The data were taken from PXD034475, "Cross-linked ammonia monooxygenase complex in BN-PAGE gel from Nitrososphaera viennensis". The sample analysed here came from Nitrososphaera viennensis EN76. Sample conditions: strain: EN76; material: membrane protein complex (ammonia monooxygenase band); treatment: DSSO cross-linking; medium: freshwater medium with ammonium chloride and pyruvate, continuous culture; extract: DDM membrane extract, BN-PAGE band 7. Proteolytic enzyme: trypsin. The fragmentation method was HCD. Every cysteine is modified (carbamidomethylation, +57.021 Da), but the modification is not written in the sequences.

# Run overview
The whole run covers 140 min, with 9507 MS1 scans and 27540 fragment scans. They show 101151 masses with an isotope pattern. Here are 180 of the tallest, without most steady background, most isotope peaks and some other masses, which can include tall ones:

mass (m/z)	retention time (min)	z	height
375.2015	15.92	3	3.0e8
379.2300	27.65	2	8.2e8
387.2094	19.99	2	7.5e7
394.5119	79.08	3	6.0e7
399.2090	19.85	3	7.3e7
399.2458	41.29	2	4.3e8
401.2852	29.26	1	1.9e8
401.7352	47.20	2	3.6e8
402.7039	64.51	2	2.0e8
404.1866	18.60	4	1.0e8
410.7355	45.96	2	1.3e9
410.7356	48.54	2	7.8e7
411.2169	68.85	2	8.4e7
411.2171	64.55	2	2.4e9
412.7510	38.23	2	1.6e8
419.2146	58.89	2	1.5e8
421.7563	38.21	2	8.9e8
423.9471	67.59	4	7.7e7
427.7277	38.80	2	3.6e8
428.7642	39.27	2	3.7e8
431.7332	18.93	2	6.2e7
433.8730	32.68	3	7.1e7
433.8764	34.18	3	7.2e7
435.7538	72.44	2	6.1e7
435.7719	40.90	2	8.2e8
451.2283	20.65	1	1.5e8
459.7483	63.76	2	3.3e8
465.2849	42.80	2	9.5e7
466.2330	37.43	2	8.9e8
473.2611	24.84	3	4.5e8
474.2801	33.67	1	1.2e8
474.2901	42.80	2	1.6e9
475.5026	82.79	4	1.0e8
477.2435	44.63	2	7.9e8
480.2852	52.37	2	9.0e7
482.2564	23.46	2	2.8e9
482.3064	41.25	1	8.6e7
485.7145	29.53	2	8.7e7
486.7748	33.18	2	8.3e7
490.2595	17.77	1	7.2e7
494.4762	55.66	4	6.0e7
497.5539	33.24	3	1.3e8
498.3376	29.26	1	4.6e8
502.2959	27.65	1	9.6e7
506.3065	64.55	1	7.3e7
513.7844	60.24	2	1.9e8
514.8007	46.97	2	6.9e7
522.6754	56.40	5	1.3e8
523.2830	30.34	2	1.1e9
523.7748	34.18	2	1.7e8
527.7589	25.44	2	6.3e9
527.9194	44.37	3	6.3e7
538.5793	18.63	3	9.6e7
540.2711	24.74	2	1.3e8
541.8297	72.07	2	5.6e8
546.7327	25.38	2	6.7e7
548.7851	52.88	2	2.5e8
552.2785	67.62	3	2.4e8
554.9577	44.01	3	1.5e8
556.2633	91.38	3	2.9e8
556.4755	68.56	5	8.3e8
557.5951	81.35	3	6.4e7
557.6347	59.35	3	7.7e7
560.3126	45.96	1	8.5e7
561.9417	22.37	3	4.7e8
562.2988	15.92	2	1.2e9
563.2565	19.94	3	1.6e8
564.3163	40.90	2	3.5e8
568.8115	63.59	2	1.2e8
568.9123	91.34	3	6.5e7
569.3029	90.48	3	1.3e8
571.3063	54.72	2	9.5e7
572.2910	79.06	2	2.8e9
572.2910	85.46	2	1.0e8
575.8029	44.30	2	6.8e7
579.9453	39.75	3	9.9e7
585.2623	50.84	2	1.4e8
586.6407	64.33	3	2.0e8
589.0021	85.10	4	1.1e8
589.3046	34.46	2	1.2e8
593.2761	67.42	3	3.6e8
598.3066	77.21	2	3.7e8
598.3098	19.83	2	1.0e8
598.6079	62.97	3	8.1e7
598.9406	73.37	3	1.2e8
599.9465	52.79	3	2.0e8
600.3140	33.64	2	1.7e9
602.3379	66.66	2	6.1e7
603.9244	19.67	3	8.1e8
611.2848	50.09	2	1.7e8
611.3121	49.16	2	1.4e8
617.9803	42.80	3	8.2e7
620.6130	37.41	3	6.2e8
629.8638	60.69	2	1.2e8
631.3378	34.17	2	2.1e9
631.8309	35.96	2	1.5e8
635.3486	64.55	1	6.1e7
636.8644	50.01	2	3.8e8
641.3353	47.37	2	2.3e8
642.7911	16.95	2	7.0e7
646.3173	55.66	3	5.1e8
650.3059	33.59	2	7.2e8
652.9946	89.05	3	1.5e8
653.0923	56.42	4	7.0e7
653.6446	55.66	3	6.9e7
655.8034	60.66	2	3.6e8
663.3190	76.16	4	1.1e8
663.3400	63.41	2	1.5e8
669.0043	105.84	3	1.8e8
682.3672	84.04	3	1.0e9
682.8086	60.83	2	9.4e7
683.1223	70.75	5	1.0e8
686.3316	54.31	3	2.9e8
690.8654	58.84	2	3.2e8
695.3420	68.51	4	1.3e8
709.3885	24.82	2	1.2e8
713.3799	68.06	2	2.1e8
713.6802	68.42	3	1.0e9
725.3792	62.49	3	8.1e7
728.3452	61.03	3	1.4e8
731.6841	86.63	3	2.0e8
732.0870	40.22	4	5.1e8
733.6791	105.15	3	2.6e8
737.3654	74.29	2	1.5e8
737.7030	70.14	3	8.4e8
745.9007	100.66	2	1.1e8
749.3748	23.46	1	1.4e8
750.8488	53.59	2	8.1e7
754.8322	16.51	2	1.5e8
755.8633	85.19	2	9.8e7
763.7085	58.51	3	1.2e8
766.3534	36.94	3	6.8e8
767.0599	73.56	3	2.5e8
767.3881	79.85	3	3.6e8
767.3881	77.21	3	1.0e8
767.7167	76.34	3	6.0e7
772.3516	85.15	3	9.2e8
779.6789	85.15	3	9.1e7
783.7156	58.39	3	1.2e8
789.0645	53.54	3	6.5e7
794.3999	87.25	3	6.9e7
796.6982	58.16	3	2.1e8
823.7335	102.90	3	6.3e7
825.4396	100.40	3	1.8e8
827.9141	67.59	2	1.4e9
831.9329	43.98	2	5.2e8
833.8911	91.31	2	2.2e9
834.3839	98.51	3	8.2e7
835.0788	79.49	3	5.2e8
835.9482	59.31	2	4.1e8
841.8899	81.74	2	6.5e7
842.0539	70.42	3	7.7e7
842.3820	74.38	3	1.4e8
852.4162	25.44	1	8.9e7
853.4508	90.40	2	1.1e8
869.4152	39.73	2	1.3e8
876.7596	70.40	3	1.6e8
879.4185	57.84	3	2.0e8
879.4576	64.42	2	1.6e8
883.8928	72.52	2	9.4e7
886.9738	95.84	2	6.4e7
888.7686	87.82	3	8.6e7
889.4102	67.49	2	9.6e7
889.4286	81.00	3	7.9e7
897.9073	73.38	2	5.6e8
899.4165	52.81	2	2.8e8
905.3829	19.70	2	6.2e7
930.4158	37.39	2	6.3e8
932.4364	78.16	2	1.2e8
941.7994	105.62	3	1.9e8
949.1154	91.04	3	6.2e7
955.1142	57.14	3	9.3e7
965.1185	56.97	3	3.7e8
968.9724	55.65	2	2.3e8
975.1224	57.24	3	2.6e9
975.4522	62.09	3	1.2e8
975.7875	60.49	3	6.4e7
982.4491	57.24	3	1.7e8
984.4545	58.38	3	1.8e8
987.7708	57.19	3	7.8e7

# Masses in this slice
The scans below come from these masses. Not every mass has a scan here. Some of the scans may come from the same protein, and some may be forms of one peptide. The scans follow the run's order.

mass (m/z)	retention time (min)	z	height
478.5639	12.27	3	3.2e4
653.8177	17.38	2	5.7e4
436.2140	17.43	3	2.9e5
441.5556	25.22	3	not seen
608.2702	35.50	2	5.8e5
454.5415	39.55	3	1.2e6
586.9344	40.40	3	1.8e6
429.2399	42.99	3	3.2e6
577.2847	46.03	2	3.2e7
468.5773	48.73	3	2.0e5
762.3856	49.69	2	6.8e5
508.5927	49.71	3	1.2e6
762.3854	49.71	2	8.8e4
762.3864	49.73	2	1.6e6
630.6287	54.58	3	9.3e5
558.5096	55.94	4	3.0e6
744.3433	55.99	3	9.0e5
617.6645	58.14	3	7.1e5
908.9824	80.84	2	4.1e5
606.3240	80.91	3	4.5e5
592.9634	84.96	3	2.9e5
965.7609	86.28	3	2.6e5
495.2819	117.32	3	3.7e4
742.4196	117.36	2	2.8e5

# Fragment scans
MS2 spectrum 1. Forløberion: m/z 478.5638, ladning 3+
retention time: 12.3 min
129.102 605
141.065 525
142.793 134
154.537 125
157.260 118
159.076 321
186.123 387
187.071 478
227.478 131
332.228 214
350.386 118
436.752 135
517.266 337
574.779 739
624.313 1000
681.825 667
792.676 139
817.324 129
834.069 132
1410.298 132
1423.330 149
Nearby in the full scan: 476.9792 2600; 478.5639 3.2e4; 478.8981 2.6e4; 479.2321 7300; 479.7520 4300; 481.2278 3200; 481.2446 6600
Peak annotations: 129.102 -> y1-H2O, 159.076 -> a2, 186.123 -> internal-GK, 187.071 -> b2, 332.228 -> y3, 517.266 -> y9++, 574.779 -> y10++, 624.313 -> y11++, 681.825 -> y12++
Best hit: ADVDDRDESVGKK (strong, 90%)
From: Threonine--tRNA ligase (thrS, A0A060HL75)

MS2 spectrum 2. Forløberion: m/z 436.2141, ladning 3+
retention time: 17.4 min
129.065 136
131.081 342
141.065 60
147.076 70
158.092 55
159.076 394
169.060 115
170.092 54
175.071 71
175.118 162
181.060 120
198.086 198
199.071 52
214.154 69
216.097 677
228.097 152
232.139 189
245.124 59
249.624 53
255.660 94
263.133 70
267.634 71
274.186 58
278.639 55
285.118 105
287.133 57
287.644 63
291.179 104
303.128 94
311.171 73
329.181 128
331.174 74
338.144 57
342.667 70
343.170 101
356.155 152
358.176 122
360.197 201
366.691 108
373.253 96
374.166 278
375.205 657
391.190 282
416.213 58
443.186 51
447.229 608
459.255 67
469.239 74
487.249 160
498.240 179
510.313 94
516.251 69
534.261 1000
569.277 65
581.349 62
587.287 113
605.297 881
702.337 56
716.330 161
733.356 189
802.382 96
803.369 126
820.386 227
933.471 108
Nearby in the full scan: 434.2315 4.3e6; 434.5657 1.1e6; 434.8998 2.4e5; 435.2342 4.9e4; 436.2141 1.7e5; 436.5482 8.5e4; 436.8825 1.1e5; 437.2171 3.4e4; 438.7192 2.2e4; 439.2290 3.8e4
Peak annotations: 131.081 -> a2, 141.065 -> b2-H2O, 147.076 -> internal-SS-CO, 158.092 -> y1-NH3, 159.076 -> b2, 175.071 -> internal-SS, 175.118 -> y1, 198.086 -> internal-SQ-H2O, 216.097 -> internal-SQ, 228.097 -> b3-H2O, 232.139 -> y2, 267.634 -> y5++, 285.118 -> internal-SSQ-H2O, 287.133 -> internal-SQA, 303.128 -> internal-SSQ, 311.171 -> internal-SQI-H2O, 329.181 -> internal-SQI, 343.170 -> y3-NH3, 356.155 -> b4-H2O, 358.176 -> y7-H2O++, 360.197 -> y3, 374.166 -> b4, 416.213 -> internal-SSQI, 447.229 -> y4, 459.255 -> a5, 469.239 -> b5-H2O, 487.249 -> b5, 516.251 -> y5-H2O, 534.261 -> y5, 587.287 -> y6-H2O, 605.297 -> y6, 702.337 -> b7, 716.330 -> y7-NH3, 733.356 -> y7, 802.382 -> y8-H2O, 820.386 -> y8, 933.471 -> y9
Best hit: ASSQISQASSQGR (very strong, 99%)
From: Putative Uncharacterized membrane-associated protein (NVIE_015120, A0A060HRC9)

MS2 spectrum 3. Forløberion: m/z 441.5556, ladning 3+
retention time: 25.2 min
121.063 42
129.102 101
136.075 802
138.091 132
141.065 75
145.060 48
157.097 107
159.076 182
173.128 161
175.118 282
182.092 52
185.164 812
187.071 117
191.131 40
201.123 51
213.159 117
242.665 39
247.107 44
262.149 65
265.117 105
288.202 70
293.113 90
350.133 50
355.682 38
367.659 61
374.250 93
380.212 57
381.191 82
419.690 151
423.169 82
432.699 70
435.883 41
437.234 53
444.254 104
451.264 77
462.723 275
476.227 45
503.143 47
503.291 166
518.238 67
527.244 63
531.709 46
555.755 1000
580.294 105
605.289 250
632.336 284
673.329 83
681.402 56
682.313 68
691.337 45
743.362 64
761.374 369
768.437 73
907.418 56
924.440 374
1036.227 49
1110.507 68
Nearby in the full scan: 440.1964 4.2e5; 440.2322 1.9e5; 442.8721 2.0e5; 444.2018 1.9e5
Peak annotations: 129.102 -> internal-VG-CO, 136.075 -> imm(Y), 157.097 -> internal-VG, 159.076 -> internal-GE-CO, 175.118 -> y1, 185.164 -> a2, 187.071 -> internal-GE, 213.159 -> b2, 265.117 -> internal-EY-CO, 293.113 -> internal-EY, 350.133 -> internal-GEY, 374.250 -> y3, 381.191 -> y6++, 435.883 -> p-NH3+++, 462.723 -> y7++, 503.291 -> y4, 518.238 -> y8-H2O++, 527.244 -> y8++, 555.755 -> y9++, 605.289 -> y10++, 632.336 -> y5, 743.362 -> y6-H2O, 761.374 -> y6, 907.418 -> y7-NH3, 924.440 -> y7, 1110.507 -> y9
Best hit: LVGEYEEEKAR (very strong, 99%)
From: Putative DNA double-strand break repair Rad50 ATPase (NVIE_016790, A0A060HKE6)

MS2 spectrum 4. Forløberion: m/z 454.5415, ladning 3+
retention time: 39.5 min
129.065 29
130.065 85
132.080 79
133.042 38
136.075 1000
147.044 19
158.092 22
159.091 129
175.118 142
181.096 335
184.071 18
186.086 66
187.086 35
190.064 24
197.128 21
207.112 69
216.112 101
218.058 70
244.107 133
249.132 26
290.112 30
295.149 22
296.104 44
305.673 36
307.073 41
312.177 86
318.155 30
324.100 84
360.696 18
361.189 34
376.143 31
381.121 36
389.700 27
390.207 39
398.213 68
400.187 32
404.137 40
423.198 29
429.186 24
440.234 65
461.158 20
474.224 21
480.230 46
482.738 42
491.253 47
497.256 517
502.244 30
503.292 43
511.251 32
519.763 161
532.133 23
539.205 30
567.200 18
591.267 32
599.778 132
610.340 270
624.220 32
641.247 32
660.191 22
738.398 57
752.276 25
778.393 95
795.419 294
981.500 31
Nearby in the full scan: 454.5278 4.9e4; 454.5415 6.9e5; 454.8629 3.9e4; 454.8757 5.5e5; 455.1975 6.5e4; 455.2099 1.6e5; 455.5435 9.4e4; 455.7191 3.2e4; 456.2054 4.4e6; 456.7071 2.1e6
Peak annotations: 133.042 -> imm(C(cam)), 136.075 -> imm(Y), 158.092 -> y1-NH3, 159.091 -> imm(W), 175.118 -> y1, 186.086 -> internal-GQ, 190.064 -> internal-CG-CO, 216.112 -> internal-GW-CO, 218.058 -> internal-CG, 244.107 -> internal-GW, 249.132 -> y4++, 295.149 -> y2-NH3, 296.104 -> a2, 305.673 -> y5++, 312.177 -> y2, 324.100 -> b2, 361.189 -> y6-NH3++, 381.121 -> b3, 389.700 -> y7-NH3++, 398.213 -> y7++, 400.187 -> y10+++, 404.137 -> internal-CGW, 429.186 -> internal-GWGQ, 440.234 -> y3, 461.158 -> internal-CGWG, 480.230 -> y4-NH3, 482.738 -> y8-NH3++, 491.253 -> y8++, 497.256 -> y4, 511.251 -> y9-NH3++, 519.763 -> y9++, 539.205 -> a4, 567.200 -> b4, 591.267 -> y10-NH3++, 599.778 -> y10++, 610.340 -> y5, 624.220 -> b5, 738.398 -> y6, 752.276 -> b6, 778.393 -> y7-NH3, 795.419 -> y7, 981.500 -> y8
Best hit: YCGWGQIGQHR (very strong, 99%)
From: Large ribosomal subunit protein uL15 (rpl15p, A0A060HG71)

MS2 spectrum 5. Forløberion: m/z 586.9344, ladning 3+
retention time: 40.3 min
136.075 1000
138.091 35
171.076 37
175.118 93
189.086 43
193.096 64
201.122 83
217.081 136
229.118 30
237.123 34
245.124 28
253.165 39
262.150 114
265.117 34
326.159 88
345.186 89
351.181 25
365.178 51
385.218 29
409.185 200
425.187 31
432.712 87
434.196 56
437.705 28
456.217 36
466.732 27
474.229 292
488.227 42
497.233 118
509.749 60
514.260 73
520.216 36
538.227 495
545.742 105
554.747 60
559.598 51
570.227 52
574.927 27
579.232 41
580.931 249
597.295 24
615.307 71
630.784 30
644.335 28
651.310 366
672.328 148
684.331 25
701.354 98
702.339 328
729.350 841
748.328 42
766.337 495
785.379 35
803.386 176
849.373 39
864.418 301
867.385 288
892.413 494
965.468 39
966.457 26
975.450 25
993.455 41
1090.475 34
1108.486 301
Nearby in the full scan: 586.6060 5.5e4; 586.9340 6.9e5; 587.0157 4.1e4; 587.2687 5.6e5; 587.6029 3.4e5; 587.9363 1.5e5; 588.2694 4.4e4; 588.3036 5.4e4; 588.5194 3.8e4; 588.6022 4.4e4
Peak annotations: 136.075 -> imm(Y), 175.118 -> y1, 189.086 -> internal-TD-CO, 201.122 -> internal-DL-CO, 217.081 -> internal-TD, 229.118 -> internal-DL, 237.123 -> internal-YT-CO, 245.124 -> y2-NH3, 253.165 -> b2-NH3, 262.150 -> y2, 265.117 -> internal-YT, 326.159 -> y5++, 345.186 -> y3-CH4SO, 365.178 -> b7++, 385.218 -> b3, 409.185 -> y3, 425.187 -> y7-H2O++, 434.196 -> y7++, 437.705 -> b8-H2O++, 474.229 -> y4-CH4SO, 488.227 -> b9-H2O++, 497.233 -> b9++, 514.260 -> b4, 520.216 -> y4-H2O, 538.227 -> y4, 545.742 -> b10-H2O++, 554.747 -> b10++, 580.931 -> p-H2O+++, 597.295 -> b5-H2O, 615.307 -> b5, 644.335 -> a6, 651.310 -> y5, 672.328 -> b6, 701.354 -> a7, 702.339 -> y6-CH4SO, 729.350 -> b7, 748.328 -> y6-H2O, 766.337 -> y6, 803.386 -> y7-CH4SO, 849.373 -> y7-H2O, 864.418 -> a8, 867.385 -> y7, 892.413 -> b8, 965.468 -> a9, 975.450 -> b9-H2O, 993.455 -> b9, 1090.475 -> b10-H2O, 1108.486 -> b10
Best hit: LRDETGGYTDLEM(+15.99)SR (very strong, 99%)
From: Putative DNA double-strand break repair Rad50 ATPase (NVIE_016790, A0A060HKE6)

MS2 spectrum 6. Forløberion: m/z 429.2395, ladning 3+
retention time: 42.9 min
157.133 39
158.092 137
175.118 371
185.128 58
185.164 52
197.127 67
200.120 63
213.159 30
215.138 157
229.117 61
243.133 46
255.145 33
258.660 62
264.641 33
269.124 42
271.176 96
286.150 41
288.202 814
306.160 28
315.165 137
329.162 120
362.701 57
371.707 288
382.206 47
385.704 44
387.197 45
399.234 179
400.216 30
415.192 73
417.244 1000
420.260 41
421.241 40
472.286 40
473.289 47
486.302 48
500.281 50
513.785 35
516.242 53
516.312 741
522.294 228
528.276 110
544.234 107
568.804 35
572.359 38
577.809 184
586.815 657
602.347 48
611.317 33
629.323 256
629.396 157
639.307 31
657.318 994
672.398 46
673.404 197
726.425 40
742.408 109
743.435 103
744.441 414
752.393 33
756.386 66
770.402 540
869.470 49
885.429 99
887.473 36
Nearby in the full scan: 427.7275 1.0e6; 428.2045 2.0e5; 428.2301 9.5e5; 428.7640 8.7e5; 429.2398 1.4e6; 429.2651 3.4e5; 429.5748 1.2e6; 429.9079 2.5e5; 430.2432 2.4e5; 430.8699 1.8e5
Peak annotations: 158.092 -> y1-NH3, 175.118 -> y1, 185.164 -> internal-LV-CO, 200.120 -> b3++, 213.159 -> internal-LV, 215.138 -> a2, 229.117 -> internal-VE, 243.133 -> b2, 258.660 -> y4++, 264.641 -> b4++, 271.176 -> y2-NH3, 286.150 -> internal-ER, 288.202 -> y2, 329.162 -> b5++, 382.206 -> b3-NH3, 385.704 -> b6++, 399.234 -> b3, 400.216 -> y3-NH3, 415.192 -> internal-ERE, 417.244 -> y3, 500.281 -> a4, 513.785 -> y8-NH3++, 516.312 -> y4, 522.294 -> y8++, 528.276 -> b4, 544.234 -> internal-EREE, 577.809 -> y9-H2O++, 586.815 -> y9++, 629.323 -> a5, 629.396 -> y5, 639.307 -> b5-H2O, 657.318 -> b5, 742.408 -> a6, 752.393 -> b6-H2O, 770.402 -> b6, 869.470 -> b7, 887.473 -> y7
Best hit: LEREELVEIR (very strong, 99%)
From: Putative Uncharacterized membrane-associated protein (NVIE_015120, A0A060HRC9)

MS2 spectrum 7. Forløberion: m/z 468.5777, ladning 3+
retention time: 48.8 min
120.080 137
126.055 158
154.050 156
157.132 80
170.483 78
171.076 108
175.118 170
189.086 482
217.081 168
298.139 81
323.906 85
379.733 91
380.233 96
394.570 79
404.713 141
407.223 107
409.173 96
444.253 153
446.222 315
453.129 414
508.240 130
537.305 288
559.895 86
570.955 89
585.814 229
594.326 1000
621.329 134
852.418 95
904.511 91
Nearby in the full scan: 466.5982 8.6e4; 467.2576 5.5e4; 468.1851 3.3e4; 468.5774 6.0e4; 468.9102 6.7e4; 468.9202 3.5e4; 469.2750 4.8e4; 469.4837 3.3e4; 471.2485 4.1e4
Peak annotations: 175.118 -> y1, 189.086 -> a2, 217.081 -> b2, 585.814 -> y11-NH3++, 594.326 -> y11++
Best hit: DTSRAASLLDQAR (weak, 60%)
From: Putative Uncharacterized membrane-associated protein (NVIE_015120, A0A060HRC9), if the peptide is right

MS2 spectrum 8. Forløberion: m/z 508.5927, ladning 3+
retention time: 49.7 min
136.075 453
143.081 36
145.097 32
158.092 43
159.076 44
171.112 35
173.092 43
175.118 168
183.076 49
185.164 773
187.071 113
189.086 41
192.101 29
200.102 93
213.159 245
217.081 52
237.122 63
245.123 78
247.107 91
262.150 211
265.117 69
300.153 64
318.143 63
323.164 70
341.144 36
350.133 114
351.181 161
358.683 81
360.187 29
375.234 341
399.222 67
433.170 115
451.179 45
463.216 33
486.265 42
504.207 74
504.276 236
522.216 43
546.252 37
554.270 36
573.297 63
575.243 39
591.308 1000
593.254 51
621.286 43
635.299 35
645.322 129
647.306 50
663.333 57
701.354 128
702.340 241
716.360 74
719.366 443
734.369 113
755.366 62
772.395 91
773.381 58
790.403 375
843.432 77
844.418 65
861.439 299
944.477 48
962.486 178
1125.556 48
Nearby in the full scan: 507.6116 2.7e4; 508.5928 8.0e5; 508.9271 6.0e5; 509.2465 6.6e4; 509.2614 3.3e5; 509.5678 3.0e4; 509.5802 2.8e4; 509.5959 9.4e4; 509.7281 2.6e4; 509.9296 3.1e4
Peak annotations: 136.075 -> imm(Y), 143.081 -> internal-AA, 145.097 -> internal-TA-CO, 158.092 -> y1-NH3, 159.076 -> internal-GE-CO, 171.112 -> internal-IG, 173.092 -> internal-TA, 175.118 -> y1, 185.164 -> a2, 187.071 -> internal-GE, 189.086 -> internal-SE-CO, 200.102 -> internal-AQ, 213.159 -> b2, 217.081 -> internal-SE, 237.122 -> internal-YT-CO, 245.123 -> y2-NH3, 247.107 -> internal-YT-H2O, 262.150 -> y2, 265.117 -> internal-YT, 300.153 -> internal-IGE, 350.133 -> internal-GEY, 351.181 -> y6-H2O++, 360.187 -> y6++, 375.234 -> y3, 399.222 -> b4, 451.179 -> internal-GEYT, 463.216 -> internal-IGEY, 486.265 -> y4-H2O, 504.276 -> y4, 554.270 -> y10-H2O++, 573.297 -> y5-H2O, 591.308 -> y5, 645.322 -> b6-H2O, 647.306 -> y12-H2O++, 663.333 -> b6, 701.354 -> y6-H2O, 702.340 -> y6-NH3, 716.360 -> b7-H2O, 719.366 -> y6, 734.369 -> b7, 772.395 -> y7-H2O, 773.381 -> y7-NH3, 790.403 -> y7, 843.432 -> y8-H2O, 844.418 -> y8-NH3, 861.439 -> y8, 944.477 -> y9-H2O, 962.486 -> y9, 1125.556 -> y10
Best hit: VIGEYTAAQSEISR (very strong, 99%)
From: Putative Uncharacterized membrane-associated protein (NVIE_015120, A0A060HRC9)

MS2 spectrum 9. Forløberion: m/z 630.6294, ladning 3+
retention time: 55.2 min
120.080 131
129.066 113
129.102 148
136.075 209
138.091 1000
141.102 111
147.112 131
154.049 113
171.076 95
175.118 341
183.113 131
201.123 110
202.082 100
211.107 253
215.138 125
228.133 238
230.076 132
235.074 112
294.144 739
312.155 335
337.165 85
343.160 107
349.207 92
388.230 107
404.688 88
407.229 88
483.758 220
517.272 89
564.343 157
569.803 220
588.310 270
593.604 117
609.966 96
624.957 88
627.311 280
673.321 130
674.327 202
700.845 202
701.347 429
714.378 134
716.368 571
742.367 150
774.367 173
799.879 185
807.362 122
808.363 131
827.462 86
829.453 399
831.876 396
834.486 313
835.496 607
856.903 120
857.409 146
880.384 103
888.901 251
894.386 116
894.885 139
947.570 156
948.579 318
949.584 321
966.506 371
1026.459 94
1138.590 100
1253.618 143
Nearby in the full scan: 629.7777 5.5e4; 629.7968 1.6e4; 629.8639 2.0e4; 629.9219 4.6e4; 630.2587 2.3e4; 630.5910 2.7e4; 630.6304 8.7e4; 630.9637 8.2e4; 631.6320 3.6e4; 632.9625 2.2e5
Peak annotations: 120.080 -> imm(F), 175.118 -> y1, 211.107 -> b2-NH3, 228.133 -> b2, 343.160 -> b3, 388.230 -> y3, 483.758 -> y8++, 517.272 -> y4, 569.803 -> y10++, 588.310 -> y5, 624.957 -> p-NH3+++, 627.311 -> y11++, 700.845 -> y12++, 716.368 -> y6, 742.367 -> y13-CH4SO++, 774.367 -> y13++, 799.879 -> y14-CH4SO++, 829.453 -> y7, 831.876 -> y14++, 856.903 -> y15-CH4SO++, 857.409 -> y15-CH4SO++ M+1, 880.384 -> y15-NH3++, 888.901 -> y15++, 966.506 -> y8, 1138.590 -> y10, 1253.618 -> y11
Best hit: INDM(+15.99)FDTAHIQAEVNR (very strong, 99%)
From: Putative DNA double-strand break repair Rad50 ATPase (NVIE_016790, A0A060HKE6)

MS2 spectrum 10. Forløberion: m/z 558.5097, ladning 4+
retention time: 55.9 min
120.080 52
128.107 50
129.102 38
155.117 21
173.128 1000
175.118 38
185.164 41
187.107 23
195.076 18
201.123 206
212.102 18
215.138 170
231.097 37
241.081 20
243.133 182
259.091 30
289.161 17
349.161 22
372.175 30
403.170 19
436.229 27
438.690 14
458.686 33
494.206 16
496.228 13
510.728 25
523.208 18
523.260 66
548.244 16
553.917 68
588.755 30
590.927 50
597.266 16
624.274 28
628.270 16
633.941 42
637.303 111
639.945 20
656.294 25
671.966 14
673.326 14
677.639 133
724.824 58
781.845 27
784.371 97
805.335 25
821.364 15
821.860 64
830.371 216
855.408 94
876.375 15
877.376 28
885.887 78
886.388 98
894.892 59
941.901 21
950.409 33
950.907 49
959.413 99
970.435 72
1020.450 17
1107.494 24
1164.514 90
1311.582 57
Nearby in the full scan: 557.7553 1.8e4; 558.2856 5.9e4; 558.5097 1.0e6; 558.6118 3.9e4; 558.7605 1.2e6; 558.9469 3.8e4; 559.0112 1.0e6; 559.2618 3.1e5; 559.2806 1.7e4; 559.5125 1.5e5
Peak annotations: 120.080 -> imm(F), 173.128 -> a2, 175.118 -> y1, 201.123 -> b2, 212.102 -> internal-PN, 215.138 -> internal-IE-CO, 231.097 -> internal-EE-CO, 241.081 -> internal-EE-H2O, 243.133 -> internal-IE, 259.091 -> internal-EE, 289.161 -> y2, 349.161 -> internal-PNH, 372.175 -> internal-IEE, 436.229 -> y3, 496.228 -> internal-PNHF, 523.260 -> y4, 553.917 -> y14+++, 637.303 -> y5, 639.945 -> y16+++, 656.294 -> y11++, 677.639 -> y17+++, 724.824 -> y12++, 781.845 -> y13++, 784.371 -> y6, 821.364 -> y14-H2O++, 821.860 -> y14-NH3++, 830.371 -> y14++, 855.408 -> y7, 885.887 -> y15-H2O++, 886.388 -> y15-H2O++ M+1, 894.892 -> y15++, 950.409 -> y16-H2O++, 950.907 -> y16-NH3++, 959.413 -> y16++, 970.435 -> y8, 1020.450 -> b18-NH3++, 1107.494 -> y9, 1164.514 -> y10, 1311.582 -> y11
Best hit: TVIEEPNHFGHDAFNSFNR (very strong, 99%)
From: Large ribosomal subunit protein uL15 (rpl15p, A0A060HG71)

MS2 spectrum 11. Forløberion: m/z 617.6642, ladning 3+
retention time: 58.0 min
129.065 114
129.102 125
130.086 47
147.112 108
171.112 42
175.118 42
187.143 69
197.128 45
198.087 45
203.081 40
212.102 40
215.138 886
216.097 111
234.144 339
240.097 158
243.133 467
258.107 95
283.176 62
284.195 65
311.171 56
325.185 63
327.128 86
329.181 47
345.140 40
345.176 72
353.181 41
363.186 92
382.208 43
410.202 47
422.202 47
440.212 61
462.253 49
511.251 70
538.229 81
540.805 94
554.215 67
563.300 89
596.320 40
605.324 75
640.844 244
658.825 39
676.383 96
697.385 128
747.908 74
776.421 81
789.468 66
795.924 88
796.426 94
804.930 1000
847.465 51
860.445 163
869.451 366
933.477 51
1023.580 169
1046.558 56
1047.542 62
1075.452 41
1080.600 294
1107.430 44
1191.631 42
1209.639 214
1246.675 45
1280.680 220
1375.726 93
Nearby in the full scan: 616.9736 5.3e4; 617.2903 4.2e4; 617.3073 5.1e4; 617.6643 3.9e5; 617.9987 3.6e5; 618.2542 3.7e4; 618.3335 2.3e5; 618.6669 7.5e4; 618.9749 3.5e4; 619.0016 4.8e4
Peak annotations: 129.102 -> y1-H2O, 130.086 -> y1-NH3, 147.112 -> y1, 198.087 -> internal-GGT-H2O, 215.138 -> a2, 216.097 -> internal-GGT, 234.144 -> y2, 240.097 -> internal-AEG-H2O, 243.133 -> b2, 258.107 -> internal-AEG, 329.181 -> internal-GGTL, 345.140 -> internal-EGGT, 345.176 -> y3-H2O, 363.186 -> y3, 440.212 -> b5-H2O, 462.253 -> y4, 540.805 -> y10++, 563.300 -> y5, 596.320 -> y11-H2O++, 605.324 -> y11++, 640.844 -> y12++, 676.383 -> y6, 697.385 -> y13++, 747.908 -> y14++, 776.421 -> y15++, 789.468 -> y7, 795.924 -> y16-H2O++, 796.426 -> y16-H2O++ M+1, 804.930 -> y16++, 860.445 -> y17-H2O++, 869.451 -> y17++, 1023.580 -> y9, 1080.600 -> y10, 1191.631 -> y11-H2O, 1209.639 -> y11, 1280.680 -> y12
Best hit: IEGGTLAEGPHLLTVESK (very strong, 99%)
From: Putative subtilase family protein (NVIE_029250, A0A060HNZ2)

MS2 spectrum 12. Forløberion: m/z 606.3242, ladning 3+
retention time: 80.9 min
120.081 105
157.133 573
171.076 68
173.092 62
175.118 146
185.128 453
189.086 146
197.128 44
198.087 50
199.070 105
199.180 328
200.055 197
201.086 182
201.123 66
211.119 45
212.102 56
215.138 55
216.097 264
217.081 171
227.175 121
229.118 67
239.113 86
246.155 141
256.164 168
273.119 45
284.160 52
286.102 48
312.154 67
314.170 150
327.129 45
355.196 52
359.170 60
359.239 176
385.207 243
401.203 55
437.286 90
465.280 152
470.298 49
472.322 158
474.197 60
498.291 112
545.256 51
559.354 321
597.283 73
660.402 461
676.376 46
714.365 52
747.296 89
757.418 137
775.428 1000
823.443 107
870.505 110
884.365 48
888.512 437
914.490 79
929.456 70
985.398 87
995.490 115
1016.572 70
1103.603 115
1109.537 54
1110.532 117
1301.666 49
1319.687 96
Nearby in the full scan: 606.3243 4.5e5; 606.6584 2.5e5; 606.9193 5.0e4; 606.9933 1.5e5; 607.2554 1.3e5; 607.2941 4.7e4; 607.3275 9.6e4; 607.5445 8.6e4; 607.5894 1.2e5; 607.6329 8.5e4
Peak annotations: 157.133 -> a2, 171.076 -> internal-TS-H2O, 173.092 -> internal-AE-CO, 175.118 -> y1, 185.128 -> b2, 189.086 -> internal-TS, 198.087 -> internal-SQ-H2O, 199.070 -> internal-SE-H2O, 199.180 -> internal-LL-CO, 201.086 -> internal-AE, 201.123 -> internal-IS, 216.097 -> internal-SQ, 217.081 -> internal-SE, 227.175 -> internal-LL, 229.118 -> internal-ID, 246.155 -> y2, 256.164 -> b3, 314.170 -> internal-LAE, 359.239 -> y3, 385.207 -> b4, 401.203 -> internal-AEIS, 470.298 -> a5, 472.322 -> y4, 498.291 -> b5, 559.354 -> y5, 660.402 -> y6, 714.365 -> b7, 757.418 -> y7-H2O, 775.428 -> y7, 870.505 -> y8-H2O, 888.512 -> y8, 929.456 -> b9, 1016.572 -> y9, 1103.603 -> y10, 1301.666 -> y12-H2O, 1319.687 -> y12
Best hit: ALAEISESQIDTSLLAR (very strong, 99%)
From: Putative Uncharacterized membrane-associated protein (NVIE_015120, A0A060HRC9)

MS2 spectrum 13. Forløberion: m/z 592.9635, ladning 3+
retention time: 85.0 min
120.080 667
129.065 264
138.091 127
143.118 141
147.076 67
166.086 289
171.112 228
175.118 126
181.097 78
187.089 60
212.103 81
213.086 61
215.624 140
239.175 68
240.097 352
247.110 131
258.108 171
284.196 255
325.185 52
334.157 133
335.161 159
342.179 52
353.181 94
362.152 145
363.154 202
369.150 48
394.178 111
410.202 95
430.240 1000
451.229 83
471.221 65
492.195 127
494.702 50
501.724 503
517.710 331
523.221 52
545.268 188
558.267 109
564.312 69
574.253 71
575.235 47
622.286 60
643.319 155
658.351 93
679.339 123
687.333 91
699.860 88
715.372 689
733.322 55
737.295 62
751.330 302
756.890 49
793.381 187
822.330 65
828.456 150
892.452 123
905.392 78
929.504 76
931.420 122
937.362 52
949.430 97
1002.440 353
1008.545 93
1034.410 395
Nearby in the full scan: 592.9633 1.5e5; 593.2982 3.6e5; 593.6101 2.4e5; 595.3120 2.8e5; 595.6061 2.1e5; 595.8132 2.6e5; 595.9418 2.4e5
Peak annotations: 120.080 -> imm(F), 175.118 -> y1, 215.624 -> y4++, 247.110 -> b2, 284.196 -> internal-LGL, 394.178 -> b3, 430.240 -> y4, 523.221 -> internal-M(+15.99)FLD, 545.268 -> y5, 622.286 -> b5, 658.351 -> y6, 687.333 -> b6-CH4SO, 715.372 -> y7, 733.322 -> b6-H2O, 751.330 -> b6, 756.890 -> y14-H2O++, 828.456 -> y8, 929.504 -> y9, 931.420 -> b8-H2O, 949.430 -> b8, 1008.545 -> y10-H2O
Best hit: VM(+15.99)FLDEPTLGLDPASR (very strong, 99%)
From: ABC efflux transporter, ATP-binding protein, Drug Exporter-1 (DrugE1) Family (NVIE_025090, A0A060HMQ6)

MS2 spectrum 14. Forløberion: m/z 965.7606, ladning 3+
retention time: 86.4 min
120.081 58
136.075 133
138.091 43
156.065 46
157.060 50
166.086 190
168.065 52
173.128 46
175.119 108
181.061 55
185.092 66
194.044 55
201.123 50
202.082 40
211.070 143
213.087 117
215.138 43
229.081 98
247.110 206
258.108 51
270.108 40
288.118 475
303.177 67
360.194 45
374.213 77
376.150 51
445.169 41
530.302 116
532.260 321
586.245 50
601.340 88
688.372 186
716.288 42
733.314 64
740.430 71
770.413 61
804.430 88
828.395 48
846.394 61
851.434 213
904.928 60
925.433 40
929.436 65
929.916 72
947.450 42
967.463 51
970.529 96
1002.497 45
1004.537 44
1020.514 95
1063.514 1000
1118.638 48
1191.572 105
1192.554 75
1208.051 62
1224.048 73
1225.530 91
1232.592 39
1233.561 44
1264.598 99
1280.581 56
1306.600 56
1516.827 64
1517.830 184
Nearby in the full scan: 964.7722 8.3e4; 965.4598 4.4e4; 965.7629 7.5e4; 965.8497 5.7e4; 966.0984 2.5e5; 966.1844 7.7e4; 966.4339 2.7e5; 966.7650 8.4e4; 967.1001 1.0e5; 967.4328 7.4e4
Peak annotations: 120.081 -> imm(F), 136.075 -> imm(Y), 175.119 -> y1, 185.092 -> internal-PD-CO, 202.082 -> internal-NS, 213.087 -> internal-PD, 215.138 -> internal-LT, 303.177 -> y3, 374.213 -> y4, 376.150 -> internal-PDY, 530.302 -> y6, 532.260 -> y11++, 586.245 -> b6, 601.340 -> y7, 688.372 -> y8, 716.288 -> b7-NH3, 733.314 -> b7, 828.395 -> b8-H2O, 846.394 -> b8, 851.434 -> y9, 929.436 -> b9-H2O, 947.450 -> b9, 1063.514 -> y11, 1191.572 -> y13, 1225.530 -> b11, 1306.600 -> y14
Best hit: LGDGNEFLTYDYNSDGAPDYSAGVAGAR (very strong, 99%)
From: Putative subtilase family protein (NVIE_029250, A0A060HNZ2)

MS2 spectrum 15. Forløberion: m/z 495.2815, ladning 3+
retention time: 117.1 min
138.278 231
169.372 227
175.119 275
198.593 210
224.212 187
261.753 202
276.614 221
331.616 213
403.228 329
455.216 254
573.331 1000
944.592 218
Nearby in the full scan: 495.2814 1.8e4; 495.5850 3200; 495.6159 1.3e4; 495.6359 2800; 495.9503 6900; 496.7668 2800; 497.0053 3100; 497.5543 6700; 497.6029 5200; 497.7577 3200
Peak annotations: 175.119 -> y1, 403.228 -> y3, 573.331 -> y5
Best hit: IDEVLELVGLLDR (strong, 90%)
From: ABC efflux transporter, ATP-binding protein, Drug Exporter-1 (DrugE1) Family (NVIE_025090, A0A060HMQ6)

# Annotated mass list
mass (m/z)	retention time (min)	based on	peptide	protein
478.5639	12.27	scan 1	ADVDDRDESVGKK	thrS
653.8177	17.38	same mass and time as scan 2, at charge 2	ASSQISQASSQGR	Putative Uncharacterized membrane-associated protein (A0A060HRC9)
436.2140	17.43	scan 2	ASSQISQASSQGR	Putative Uncharacterized membrane-associated protein (A0A060HRC9)
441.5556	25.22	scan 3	LVGEYEEEKAR	Putative DNA double-strand break repair Rad50 ATPase (A0A060HKE6)
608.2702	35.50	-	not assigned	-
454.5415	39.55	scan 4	YCGWGQIGQHR	rpl15p
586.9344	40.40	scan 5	LRDETGGYTDLEM(+15.99)SR	Putative DNA double-strand break repair Rad50 ATPase (A0A060HKE6)
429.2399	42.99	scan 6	LEREELVEIR	Putative Uncharacterized membrane-associated protein (A0A060HRC9)
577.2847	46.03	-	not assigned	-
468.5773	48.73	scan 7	DTSRAASLLDQAR (uncertain)	Putative Uncharacterized membrane-associated protein (A0A060HRC9), if the peptide is right
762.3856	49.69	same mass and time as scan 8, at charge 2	VIGEYTAAQSEISR	Putative Uncharacterized membrane-associated protein (A0A060HRC9)
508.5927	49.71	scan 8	VIGEYTAAQSEISR	Putative Uncharacterized membrane-associated protein (A0A060HRC9)
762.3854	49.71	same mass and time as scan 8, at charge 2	VIGEYTAAQSEISR	Putative Uncharacterized membrane-associated protein (A0A060HRC9)
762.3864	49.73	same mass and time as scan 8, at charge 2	VIGEYTAAQSEISR	Putative Uncharacterized membrane-associated protein (A0A060HRC9)
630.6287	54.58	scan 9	INDM(+15.99)FDTAHIQAEVNR	Putative DNA double-strand break repair Rad50 ATPase (A0A060HKE6)
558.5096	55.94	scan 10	TVIEEPNHFGHDAFNSFNR	rpl15p
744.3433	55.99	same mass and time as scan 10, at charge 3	TVIEEPNHFGHDAFNSFNR	rpl15p
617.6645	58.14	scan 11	IEGGTLAEGPHLLTVESK	Putative subtilase family protein (A0A060HNZ2)
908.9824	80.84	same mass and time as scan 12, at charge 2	ALAEISESQIDTSLLAR	Putative Uncharacterized membrane-associated protein (A0A060HRC9)
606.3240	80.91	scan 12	ALAEISESQIDTSLLAR	Putative Uncharacterized membrane-associated protein (A0A060HRC9)
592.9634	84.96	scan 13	VM(+15.99)FLDEPTLGLDPASR	ABC efflux transporter, ATP-binding protein, Drug Exporter-1 (DrugE1) Family (A0A060HMQ6)
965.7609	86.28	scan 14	LGDGNEFLTYDYNSDGAPDYSAGVAGAR	Putative subtilase family protein (A0A060HNZ2)
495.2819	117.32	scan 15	IDEVLELVGLLDR	ABC efflux transporter, ATP-binding protein, Drug Exporter-1 (DrugE1) Family (A0A060HMQ6)
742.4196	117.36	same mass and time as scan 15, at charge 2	IDEVLELVGLLDR	ABC efflux transporter, ATP-binding protein, Drug Exporter-1 (DrugE1) Family (A0A060HMQ6)

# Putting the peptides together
- Scans 2, 6, 8 and 12: 4 peptides of Putative Uncharacterized membrane-associated protein (NVIE_015120, A0A060HRC9). These scans cover residues 264-290, 417-433 and 486-495 of its 512 residues. Scan 7 may belong here too.
- Scans 3, 5 and 9: 3 peptides of Putative DNA double-strand break repair Rad50 ATPase (NVIE_016790, A0A060HKE6). These scans cover residues 191-205, 223-233 and 359-374 of its 699 residues.
- Scans 4 and 10: 2 peptides of Large ribosomal subunit protein uL15 (rpl15p, A0A060HG71). These scans cover residues 16-26 and 47-65 of its 146 residues.
- Scans 11 and 14: 2 peptides of Putative subtilase family protein (NVIE_029250, A0A060HNZ2). These scans cover residues 400-427 and 1313-1330 of its 1573 residues.
- Scans 13 and 15: 2 peptides of ABC efflux transporter, ATP-binding protein, Drug Exporter-1 (DrugE1) Family (NVIE_025090, A0A060HMQ6). These scans cover residues 114-126 and 154-169 of its 318 residues.